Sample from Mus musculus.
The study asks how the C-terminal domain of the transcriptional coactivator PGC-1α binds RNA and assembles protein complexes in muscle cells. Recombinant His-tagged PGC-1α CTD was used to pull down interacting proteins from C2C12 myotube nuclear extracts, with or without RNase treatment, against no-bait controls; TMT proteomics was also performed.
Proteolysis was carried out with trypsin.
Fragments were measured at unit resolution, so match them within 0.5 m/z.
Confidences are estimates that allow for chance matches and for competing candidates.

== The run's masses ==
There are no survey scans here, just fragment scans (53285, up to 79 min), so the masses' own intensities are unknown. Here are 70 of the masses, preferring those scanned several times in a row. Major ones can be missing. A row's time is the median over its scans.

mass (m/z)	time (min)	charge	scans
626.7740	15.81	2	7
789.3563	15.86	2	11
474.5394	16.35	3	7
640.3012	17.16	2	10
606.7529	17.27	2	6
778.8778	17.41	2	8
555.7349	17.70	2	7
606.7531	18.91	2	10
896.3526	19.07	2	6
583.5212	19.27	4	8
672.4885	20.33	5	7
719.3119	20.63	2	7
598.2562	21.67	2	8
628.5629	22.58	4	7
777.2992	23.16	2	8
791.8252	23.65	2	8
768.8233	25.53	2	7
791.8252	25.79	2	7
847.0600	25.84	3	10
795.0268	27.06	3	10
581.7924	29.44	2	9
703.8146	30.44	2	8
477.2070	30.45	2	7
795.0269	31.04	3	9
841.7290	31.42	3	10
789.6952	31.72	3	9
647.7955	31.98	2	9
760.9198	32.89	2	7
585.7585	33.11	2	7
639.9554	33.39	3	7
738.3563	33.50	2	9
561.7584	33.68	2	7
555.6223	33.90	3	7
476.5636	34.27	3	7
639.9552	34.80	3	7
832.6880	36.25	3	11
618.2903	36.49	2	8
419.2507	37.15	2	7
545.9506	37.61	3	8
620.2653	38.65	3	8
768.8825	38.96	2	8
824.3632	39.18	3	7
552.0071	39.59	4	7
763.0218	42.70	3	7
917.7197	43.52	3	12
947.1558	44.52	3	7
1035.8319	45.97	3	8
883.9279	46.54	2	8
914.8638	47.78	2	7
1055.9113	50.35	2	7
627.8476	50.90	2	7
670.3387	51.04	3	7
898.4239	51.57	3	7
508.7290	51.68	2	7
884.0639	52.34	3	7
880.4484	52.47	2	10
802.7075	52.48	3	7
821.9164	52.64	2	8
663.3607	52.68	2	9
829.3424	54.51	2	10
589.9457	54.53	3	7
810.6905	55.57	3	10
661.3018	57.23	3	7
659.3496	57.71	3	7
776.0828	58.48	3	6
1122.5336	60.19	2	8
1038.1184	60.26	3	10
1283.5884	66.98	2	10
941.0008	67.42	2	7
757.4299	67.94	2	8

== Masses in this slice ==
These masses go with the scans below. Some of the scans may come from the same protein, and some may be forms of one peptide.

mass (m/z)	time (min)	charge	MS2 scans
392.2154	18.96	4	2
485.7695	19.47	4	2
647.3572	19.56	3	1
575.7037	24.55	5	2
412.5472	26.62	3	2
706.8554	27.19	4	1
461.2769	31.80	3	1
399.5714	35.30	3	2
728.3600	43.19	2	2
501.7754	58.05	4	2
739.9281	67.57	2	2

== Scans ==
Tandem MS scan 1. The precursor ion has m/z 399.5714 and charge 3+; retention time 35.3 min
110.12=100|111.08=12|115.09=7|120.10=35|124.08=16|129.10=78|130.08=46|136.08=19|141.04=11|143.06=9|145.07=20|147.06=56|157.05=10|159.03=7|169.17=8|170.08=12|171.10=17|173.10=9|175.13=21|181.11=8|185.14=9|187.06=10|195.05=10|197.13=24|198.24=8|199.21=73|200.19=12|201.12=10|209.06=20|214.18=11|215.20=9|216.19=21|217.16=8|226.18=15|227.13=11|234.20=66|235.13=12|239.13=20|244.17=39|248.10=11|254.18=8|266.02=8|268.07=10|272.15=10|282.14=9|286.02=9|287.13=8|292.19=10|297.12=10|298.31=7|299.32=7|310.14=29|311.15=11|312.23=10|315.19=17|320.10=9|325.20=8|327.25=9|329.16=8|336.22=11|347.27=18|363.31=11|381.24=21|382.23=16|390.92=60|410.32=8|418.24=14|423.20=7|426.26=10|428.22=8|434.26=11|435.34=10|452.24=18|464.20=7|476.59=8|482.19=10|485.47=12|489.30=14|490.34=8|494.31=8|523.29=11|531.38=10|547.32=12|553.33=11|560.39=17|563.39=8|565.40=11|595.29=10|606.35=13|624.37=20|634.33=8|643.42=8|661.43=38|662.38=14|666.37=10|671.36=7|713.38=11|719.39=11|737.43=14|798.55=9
Sequences that fit:
- LLTAHTAAALSK | 99%
Identified fragments: y1 = 147.06 | y2 = 234.20 | y3 = 347.27 | y4 = 418.24 | y5 = 489.30 | y6 = 560.39 | y7 = 661.43 | y8 = 798.55 | y1-H2O = 129.10 | y2-H2O = 216.19 | y3-H2O = 329.16 | y7-H2O = 643.42 | a2 = 199.21 | b4-H2O or b8-H2O++ = 381.24 | imm(H) = 110.12 | y7 13C = 662.38

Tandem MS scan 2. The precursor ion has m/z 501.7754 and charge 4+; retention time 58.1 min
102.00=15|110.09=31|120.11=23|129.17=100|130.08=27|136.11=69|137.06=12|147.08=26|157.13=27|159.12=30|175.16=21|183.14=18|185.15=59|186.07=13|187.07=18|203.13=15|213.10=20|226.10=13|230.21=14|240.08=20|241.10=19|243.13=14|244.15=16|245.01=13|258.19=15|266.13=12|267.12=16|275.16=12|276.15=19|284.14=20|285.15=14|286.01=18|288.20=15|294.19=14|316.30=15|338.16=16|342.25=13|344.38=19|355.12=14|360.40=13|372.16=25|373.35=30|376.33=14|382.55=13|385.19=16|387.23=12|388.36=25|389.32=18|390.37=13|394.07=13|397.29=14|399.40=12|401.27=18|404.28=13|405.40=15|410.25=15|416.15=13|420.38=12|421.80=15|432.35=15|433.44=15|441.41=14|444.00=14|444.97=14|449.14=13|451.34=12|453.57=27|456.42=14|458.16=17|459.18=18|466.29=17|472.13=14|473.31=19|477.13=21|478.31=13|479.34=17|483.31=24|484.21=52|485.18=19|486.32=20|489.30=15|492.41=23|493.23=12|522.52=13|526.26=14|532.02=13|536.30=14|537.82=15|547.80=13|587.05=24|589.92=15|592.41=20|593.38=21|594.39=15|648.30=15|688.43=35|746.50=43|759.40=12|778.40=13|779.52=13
Sequences that fit:
- VIPSPFKYADVVTTTTHK | 99%
Identified fragments: y1 = 147.08 | y2 = 284.14 | y3 = 385.19 | y4 = 486.32 | y6 = 688.43 | b2 = 213.10 | b4 = 397.29 | y1-H2O = 129.17 | a2 = 185.15 | imm(H) = 110.09 | imm(F) = 120.11 | imm(Y) = 136.11

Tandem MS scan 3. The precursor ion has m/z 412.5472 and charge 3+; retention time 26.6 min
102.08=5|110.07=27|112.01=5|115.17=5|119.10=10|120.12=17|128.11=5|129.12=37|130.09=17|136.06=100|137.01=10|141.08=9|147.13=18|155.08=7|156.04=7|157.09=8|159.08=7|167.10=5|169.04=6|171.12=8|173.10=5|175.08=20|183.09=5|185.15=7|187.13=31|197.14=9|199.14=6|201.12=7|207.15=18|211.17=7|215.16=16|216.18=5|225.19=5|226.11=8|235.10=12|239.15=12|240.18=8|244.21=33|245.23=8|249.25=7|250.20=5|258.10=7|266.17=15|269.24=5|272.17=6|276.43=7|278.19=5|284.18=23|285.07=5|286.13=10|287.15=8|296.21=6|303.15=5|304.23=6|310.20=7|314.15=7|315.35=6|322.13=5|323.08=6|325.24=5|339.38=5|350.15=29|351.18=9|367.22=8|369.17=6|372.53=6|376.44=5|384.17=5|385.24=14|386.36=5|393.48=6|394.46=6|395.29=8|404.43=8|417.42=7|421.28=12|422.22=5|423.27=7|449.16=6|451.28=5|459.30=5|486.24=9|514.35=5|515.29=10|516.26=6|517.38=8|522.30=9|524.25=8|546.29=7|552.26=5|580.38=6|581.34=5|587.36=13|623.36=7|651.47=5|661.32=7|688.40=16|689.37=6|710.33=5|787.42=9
Relative to scan 2, this peptide measures about 768.45 Da lighter. The peaks in common include that scan's y1, y2, y3, y4 and y6.
Sequences that fit:
- YADVVTTTTHK | 99%
Identified fragments: y1 = 147.13 | y2 = 284.18 | y3 = 385.24 | y4 = 486.24 | y5 = 587.36 | y6 = 688.40 | y7 = 787.42 | b2 = 235.10 | b3 = 350.15 | b4 = 449.16 | y1-H2O = 129.12 | a2 = 207.15 | a3 = 322.13 | imm(H) = 110.07 | imm(Y) = 136.06 | b3 13C = 351.18 | y3 13C = 386.36 | y6 13C = 689.37

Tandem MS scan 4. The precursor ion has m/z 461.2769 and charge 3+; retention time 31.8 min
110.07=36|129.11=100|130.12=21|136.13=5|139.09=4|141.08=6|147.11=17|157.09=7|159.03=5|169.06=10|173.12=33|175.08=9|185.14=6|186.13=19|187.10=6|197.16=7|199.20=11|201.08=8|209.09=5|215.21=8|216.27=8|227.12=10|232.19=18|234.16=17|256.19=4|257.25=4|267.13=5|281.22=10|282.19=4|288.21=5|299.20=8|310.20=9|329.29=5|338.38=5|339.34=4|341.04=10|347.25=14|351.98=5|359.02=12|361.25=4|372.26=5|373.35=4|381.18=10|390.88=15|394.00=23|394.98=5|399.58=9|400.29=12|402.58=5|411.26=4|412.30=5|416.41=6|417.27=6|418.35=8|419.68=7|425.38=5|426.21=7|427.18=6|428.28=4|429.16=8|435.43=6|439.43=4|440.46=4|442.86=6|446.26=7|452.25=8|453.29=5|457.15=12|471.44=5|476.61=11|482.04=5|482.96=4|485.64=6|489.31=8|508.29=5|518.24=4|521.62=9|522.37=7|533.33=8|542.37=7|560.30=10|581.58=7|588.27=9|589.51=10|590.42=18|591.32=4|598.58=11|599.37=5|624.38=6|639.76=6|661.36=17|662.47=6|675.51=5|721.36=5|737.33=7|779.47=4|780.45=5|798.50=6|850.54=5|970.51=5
Compared with scan 1, the neutral mass is about 185.12 Da heavier. Recurring here: that scan's y1, y2, y3, y4, y5, y6, y7 and y8.
Sequences that fit:
- GKLLTAHTAAALSK | 99%
Identified fragments: y1 = 147.11 | y2 = 234.16 | y3 = 347.25 | y4 = 418.35 | y5 = 489.31 | y6 = 560.30 | y7 = 661.36 | y8 = 798.50 | y10 = 970.51 | b2 = 186.13 | b3 = 299.20 | b4 = 412.30 | b7 = 721.36 | y1-H2O = 129.11 | y8-H2O++ = 390.88 | b2-NH3 = 169.06 | b3-H2O = 281.22 | y8++ or y12+++ = 399.58 | imm(H) = 110.07 | y7 13C = 662.47

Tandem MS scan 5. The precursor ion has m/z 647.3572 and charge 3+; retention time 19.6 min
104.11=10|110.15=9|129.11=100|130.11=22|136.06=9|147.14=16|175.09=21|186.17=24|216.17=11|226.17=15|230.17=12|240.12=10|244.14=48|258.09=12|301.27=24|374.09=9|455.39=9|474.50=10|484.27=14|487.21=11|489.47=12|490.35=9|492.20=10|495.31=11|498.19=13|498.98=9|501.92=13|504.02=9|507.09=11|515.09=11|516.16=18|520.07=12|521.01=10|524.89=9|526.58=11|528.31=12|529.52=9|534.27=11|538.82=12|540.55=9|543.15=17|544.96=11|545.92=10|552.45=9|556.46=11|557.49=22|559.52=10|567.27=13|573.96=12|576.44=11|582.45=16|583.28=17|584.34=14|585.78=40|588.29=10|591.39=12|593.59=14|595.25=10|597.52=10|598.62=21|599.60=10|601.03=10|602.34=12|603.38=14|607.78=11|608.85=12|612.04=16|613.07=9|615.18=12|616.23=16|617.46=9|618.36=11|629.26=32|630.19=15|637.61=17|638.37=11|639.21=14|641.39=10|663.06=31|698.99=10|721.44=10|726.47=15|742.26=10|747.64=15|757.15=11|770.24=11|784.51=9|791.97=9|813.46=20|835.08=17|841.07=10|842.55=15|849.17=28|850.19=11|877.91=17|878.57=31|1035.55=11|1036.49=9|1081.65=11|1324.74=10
Sequences that fit:
- GKAGSSKPEASRPLTTGAPK | 99%
Identified fragments: y1 = 147.14 | y2 = 244.14 | y8 = 784.51 | y13 = 1324.74 | y13++ = 663.06 | y18++ = 877.91 | y18+++ = 585.78 | b2 = 186.17 | b7 = 616.23 | b17++ = 813.46 | b18++ = 849.17 | y2-H2O = 226.17 | b3-NH3 = 240.12 | y1-H2O or b3++ = 129.11 | y17++ or b9 = 842.55

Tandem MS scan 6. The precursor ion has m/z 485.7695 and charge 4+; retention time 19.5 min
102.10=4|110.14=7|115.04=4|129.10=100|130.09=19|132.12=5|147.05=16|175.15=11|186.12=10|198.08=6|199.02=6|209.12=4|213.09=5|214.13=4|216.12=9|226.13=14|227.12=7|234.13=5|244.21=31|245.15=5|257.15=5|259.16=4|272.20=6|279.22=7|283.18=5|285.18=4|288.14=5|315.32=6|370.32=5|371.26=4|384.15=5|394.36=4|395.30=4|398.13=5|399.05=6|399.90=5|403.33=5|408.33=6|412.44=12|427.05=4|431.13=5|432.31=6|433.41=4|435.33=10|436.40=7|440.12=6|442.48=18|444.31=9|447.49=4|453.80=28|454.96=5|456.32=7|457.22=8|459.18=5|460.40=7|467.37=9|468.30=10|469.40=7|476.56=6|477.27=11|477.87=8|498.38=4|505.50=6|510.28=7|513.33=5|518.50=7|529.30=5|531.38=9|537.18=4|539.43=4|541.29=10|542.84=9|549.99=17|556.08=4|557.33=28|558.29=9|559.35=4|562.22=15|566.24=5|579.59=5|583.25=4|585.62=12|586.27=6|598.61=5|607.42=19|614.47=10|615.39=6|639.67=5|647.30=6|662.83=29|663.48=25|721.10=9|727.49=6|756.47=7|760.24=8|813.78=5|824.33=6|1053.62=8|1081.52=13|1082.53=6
The same neutral mass as scan 5, at another charge and at about the same time. Recurring here: scan 5's b2, y1, y2 and y13++.
Sequences that fit:
- GKAGSSKPEASRPLTTGAPK | 99%
Identified fragments: y1 = 147.05 | y2 = 244.21 | y3 = 315.32 | y11++ = 549.99 | y12++ = 614.47 | y13++ = 662.83 | y13+++ = 442.48 | y17+++ = 562.22 | b2 = 186.12 | b3 = 257.15 | b17+++ = 542.84 | y2-H2O = 226.13 | y6-NH3 = 557.33 | b3++ or y1-H2O = 129.10 | y6-NH3 13C = 558.29

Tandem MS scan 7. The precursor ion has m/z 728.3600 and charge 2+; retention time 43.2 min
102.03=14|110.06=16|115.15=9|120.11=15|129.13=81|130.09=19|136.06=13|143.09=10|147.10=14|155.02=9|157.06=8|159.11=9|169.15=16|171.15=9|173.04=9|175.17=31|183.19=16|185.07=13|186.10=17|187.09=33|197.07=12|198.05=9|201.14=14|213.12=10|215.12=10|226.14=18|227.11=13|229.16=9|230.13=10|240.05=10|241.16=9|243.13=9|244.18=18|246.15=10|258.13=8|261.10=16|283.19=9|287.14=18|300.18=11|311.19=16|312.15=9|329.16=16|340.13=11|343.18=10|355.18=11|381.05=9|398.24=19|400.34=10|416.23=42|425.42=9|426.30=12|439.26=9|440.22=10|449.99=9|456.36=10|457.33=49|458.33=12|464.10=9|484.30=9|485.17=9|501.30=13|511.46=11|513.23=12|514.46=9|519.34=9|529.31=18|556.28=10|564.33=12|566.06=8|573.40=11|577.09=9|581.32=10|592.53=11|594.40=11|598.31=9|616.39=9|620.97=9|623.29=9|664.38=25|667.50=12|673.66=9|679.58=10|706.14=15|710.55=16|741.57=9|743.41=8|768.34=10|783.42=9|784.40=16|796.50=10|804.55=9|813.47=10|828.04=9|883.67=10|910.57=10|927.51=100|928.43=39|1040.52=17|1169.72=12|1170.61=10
Sequences that fit:
- TGKEIPYTFEDR | 99%
Identified fragments: y1 = 175.17 | y7 = 927.51 | y8 = 1040.52 | b2 = 159.11 | b3 = 287.14 | b4 = 416.23 | b5 = 529.31 | b4-H2O = 398.24 | a5 = 501.30 | imm(F) = 120.11 | imm(Y) = 136.06 | y7 13C = 928.43

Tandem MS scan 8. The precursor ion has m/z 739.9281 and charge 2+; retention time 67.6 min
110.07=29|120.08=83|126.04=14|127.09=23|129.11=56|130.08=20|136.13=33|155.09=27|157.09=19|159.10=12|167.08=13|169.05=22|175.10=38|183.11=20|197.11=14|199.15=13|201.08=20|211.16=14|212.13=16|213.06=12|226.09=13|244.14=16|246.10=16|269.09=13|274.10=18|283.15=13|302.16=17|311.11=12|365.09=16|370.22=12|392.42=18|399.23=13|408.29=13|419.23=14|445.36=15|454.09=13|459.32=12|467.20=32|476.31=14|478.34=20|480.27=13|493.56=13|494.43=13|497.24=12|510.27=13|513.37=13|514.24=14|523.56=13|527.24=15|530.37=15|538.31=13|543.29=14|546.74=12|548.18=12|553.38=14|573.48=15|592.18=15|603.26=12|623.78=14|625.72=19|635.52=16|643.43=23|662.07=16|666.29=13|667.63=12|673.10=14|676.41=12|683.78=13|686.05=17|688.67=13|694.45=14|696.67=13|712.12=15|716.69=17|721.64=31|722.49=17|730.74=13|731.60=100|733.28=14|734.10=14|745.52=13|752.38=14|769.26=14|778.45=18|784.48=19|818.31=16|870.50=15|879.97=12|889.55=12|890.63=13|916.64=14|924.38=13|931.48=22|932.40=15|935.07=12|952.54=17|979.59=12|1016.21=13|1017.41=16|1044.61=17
Sequences that fit:
- RAAVESLGFILFR | 99%
Identified fragments: y1 = 175.10 | y4 = 548.18 | y6 = 752.38 | y8 = 952.54 | b5 = 527.24 | b8 = 784.48 | b9 = 931.48 | b10 = 1044.61 | y1-H2O = 157.09 | y4-H2O = 530.37 | b2-NH3 = 211.16 | b5-NH3 = 510.27 | a1 = 129.11 | a4 = 370.22 | imm(F) = 120.08 | b9 13C = 932.40

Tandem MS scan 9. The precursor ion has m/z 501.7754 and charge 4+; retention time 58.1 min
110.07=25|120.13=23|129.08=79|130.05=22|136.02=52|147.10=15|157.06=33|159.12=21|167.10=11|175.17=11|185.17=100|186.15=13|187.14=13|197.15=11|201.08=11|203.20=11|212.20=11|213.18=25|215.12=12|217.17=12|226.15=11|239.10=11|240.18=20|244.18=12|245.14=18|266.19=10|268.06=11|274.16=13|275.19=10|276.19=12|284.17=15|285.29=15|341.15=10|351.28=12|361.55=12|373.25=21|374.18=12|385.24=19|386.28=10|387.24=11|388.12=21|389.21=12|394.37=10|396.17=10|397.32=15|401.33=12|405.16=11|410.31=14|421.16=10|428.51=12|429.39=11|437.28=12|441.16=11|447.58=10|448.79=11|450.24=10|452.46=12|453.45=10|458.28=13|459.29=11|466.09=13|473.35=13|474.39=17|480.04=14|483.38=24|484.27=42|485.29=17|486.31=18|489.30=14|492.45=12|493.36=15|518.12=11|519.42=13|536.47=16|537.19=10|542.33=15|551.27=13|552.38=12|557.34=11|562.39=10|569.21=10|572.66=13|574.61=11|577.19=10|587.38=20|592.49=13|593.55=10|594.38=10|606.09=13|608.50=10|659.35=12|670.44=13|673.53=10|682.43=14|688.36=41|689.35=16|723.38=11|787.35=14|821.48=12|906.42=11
Same precursor as scan 2 and at about the same time. Recurring here: scan 2's b2, b4, y1, y2, y3, y4 and y6.
Sequences that fit:
- VIPSPFKYADVVTTTTHK | 99%
Identified fragments: y1 = 147.10 | y2 = 284.17 | y3 = 385.24 | y4 = 486.31 | y5 = 587.38 | y6 = 688.36 | y7 = 787.35 | y12++ = 682.43 | b2 = 213.18 | b4 = 397.32 | y1-H2O = 129.08 | y2-H2O = 266.19 | a2 = 185.17 | imm(H) = 110.07 | imm(F) = 120.13 | imm(Y) = 136.02 | y6 13C = 689.35

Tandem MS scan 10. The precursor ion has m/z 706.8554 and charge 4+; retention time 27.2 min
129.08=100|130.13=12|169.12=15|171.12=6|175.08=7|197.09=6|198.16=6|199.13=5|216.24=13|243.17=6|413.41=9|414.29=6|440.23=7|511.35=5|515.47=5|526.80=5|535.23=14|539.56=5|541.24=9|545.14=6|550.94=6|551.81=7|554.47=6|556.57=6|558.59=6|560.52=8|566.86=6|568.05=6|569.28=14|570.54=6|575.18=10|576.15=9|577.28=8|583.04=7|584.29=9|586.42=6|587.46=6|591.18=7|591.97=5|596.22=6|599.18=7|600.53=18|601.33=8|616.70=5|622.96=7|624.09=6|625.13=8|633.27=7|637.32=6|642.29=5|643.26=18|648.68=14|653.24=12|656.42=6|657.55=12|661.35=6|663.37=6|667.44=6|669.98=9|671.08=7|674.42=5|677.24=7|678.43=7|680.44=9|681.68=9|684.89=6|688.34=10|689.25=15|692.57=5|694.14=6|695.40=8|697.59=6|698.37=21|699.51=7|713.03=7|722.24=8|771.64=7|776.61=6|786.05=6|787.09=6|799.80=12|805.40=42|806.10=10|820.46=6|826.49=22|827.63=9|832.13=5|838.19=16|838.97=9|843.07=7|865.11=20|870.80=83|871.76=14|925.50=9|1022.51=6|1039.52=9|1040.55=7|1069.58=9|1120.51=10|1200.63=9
Sequences that fit:
- SKPVTSRPQSSEMLEQNVKEEHQR | 99%
Identified fragments: y1 = 175.08 | y3 = 440.23 | y4 = 569.28 | y5 = 698.37 | y6 = 826.49 | y7 = 925.50 | y8 = 1039.52 | y9++ = 584.29 | y20+++ = 805.40 | y21+++ = 838.19 | y22+++ = 870.80 | b2 = 216.24 | b6 = 600.53 | b12++ = 643.26 | y5-H2O = 680.44 | y8-NH3 = 1022.51 | b2-H2O = 198.16 | b6 13C = 601.33 | y5 13C = 699.51 | y6 13C = 827.63 | y8 13C = 1040.55

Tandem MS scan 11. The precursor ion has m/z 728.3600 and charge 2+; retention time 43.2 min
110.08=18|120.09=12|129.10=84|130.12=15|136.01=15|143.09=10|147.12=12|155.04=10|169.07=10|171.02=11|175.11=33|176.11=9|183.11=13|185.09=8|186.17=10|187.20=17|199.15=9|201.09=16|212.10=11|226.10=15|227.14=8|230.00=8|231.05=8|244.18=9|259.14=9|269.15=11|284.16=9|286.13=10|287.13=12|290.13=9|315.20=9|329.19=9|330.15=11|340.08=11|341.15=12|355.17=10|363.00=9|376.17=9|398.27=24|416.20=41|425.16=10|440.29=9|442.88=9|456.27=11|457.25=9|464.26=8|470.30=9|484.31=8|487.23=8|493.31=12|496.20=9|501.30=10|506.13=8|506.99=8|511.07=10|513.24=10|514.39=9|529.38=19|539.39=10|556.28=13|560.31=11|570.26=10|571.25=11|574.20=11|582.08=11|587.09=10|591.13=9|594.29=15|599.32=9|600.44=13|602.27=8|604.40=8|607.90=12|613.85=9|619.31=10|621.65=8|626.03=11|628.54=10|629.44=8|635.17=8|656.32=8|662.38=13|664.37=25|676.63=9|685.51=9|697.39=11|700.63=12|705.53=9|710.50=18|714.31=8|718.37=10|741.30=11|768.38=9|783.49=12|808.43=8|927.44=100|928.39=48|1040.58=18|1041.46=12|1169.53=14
Same precursor as scan 7 and at about the same time. The peaks in common include scan 7's b3, b4, b5, y1, y7 and y8.
Sequences that fit:
- TGKEIPYTFEDR | 99%
Identified fragments: y1 = 175.11 | y2 = 290.13 | y7 = 927.44 | y8 = 1040.58 | y9 = 1169.53 | b3 = 287.13 | b4 = 416.20 | b5 = 529.38 | b3-H2O = 269.15 | b4-H2O = 398.27 | a3 = 259.14 | a5 = 501.30 | imm(F) = 120.09 | imm(Y) = 136.01 | y7 13C = 928.39 | y8 13C = 1041.46

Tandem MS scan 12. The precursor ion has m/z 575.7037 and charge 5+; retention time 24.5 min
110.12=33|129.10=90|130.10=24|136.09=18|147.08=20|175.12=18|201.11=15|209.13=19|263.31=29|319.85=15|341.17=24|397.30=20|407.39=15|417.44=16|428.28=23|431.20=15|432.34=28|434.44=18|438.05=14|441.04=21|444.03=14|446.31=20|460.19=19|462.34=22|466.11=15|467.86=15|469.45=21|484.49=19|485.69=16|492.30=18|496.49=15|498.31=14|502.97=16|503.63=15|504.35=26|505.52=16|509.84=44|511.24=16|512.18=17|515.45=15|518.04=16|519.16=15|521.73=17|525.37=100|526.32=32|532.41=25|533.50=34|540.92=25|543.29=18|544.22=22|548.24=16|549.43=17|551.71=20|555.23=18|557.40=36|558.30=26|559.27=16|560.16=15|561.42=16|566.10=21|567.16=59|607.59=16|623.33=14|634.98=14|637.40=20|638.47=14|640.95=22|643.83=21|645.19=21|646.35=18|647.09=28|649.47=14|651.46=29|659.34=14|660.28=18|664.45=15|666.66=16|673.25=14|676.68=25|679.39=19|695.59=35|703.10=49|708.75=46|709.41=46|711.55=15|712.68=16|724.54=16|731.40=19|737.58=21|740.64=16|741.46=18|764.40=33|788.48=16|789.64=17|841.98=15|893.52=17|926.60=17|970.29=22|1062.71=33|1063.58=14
Sequences that fit:
- GKPRPDKTGKESAKPC[+57.0215]EAEGILPSHGK | 99%
Identified fragments: y1 = 147.08 | y3 = 341.17 | y4 = 428.28 | y5 = 525.37 | b6 = 651.46 | b8++ = 441.04 | b10++ = 533.50 | b15++ = 789.64 | b20++ = 1062.71 | b20+++ = 708.75 | y1-H2O = 129.10 | b9++ or y9++ = 469.45 | imm(H) = 110.12 | y5 13C = 526.32

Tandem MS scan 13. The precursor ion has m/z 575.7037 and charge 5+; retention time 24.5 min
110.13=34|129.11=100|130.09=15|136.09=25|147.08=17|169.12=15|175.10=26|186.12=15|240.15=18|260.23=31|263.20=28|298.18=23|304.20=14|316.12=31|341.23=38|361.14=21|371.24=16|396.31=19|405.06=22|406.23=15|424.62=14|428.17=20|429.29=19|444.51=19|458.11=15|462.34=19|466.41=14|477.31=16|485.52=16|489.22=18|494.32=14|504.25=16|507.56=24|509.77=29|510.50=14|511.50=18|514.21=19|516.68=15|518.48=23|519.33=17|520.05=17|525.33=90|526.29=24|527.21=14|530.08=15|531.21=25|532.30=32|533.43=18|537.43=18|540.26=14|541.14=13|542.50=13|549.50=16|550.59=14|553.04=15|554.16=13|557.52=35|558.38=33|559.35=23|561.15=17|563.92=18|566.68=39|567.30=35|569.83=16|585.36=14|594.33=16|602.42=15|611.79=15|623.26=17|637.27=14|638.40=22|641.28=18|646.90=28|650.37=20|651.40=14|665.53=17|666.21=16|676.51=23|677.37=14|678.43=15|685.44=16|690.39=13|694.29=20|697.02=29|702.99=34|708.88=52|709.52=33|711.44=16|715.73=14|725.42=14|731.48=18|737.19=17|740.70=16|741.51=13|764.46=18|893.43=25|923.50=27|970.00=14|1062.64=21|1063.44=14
Same precursor as scan 12 and at about the same time. Shared peaks include that scan's b20++, b20+++, y1, y3, y4 and y5.
Sequences that fit:
- GKPRPDKTGKESAKPC[+57.0215]EAEGILPSHGK | 99%
Identified fragments: y1 = 147.08 | y3 = 341.23 | y4 = 428.17 | y5 = 525.33 | y6 = 638.40 | y15+++ = 532.30 | b20++ = 1062.64 | b20+++ = 708.88 | y1-H2O = 129.11 | b2-NH3 = 169.12 | b2 or y2-H2O = 186.12 | imm(H) = 110.13 | y5 13C = 526.29

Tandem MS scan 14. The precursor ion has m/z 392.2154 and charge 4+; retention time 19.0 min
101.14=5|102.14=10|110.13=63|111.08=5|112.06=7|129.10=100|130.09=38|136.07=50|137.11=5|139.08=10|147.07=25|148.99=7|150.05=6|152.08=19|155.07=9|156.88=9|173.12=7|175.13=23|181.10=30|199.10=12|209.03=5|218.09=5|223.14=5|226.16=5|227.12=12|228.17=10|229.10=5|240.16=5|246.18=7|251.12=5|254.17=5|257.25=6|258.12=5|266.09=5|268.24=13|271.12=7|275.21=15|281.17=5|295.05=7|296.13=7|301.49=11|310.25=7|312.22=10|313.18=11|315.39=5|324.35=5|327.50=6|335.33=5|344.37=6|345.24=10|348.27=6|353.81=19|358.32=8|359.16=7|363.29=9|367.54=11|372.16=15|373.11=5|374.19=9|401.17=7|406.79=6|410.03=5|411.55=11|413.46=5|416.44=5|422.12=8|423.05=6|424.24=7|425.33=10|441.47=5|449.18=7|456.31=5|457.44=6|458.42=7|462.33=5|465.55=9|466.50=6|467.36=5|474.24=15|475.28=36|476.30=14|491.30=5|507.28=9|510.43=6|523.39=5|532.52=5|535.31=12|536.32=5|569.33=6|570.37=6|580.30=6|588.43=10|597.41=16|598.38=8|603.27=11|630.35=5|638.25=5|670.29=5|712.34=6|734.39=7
Sequences that fit: unknown

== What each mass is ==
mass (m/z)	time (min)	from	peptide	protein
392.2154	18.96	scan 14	unlabelled	-
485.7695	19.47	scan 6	GKAGSSKPEASRPLTTGAPK	Ndufv3
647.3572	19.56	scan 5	GKAGSSKPEASRPLTTGAPK	Ndufv3
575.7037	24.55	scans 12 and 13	GKPRPDKTGKESAKPC[+57.0215]EAEGILPSHGK	Ndufv3
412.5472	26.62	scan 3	YADVVTTTTHK	Shmt2
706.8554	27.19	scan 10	SKPVTSRPQSSEMLEQNVKEEHQR	Ndufv3
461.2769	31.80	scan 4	GKLLTAHTAAALSK	Ndufv3
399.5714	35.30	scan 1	LLTAHTAAALSK	Ndufv3
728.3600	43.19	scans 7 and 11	TGKEIPYTFEDR	Shmt2
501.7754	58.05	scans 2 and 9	VIPSPFKYADVVTTTTHK	Shmt2
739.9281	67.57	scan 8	RAAVESLGFILFR	Psmd1

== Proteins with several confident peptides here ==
- Scans 1, 4, 5, 6, 10, 12 and 13: 5 peptides of NADH:ubiquinone oxidoreductase core subunit V3 (Ndufv3, Q3U422). These scans cover residues 65-78, 182-201 and 244-294 of its 468 residues.
- Scans 2, 3, 7, 9 and 11: 3 peptides of Serine hydroxymethyltransferase, mitochondrial (Shmt2, Q9CZN7). These scans cover residues 263-280 and 303-314 of its 504 residues.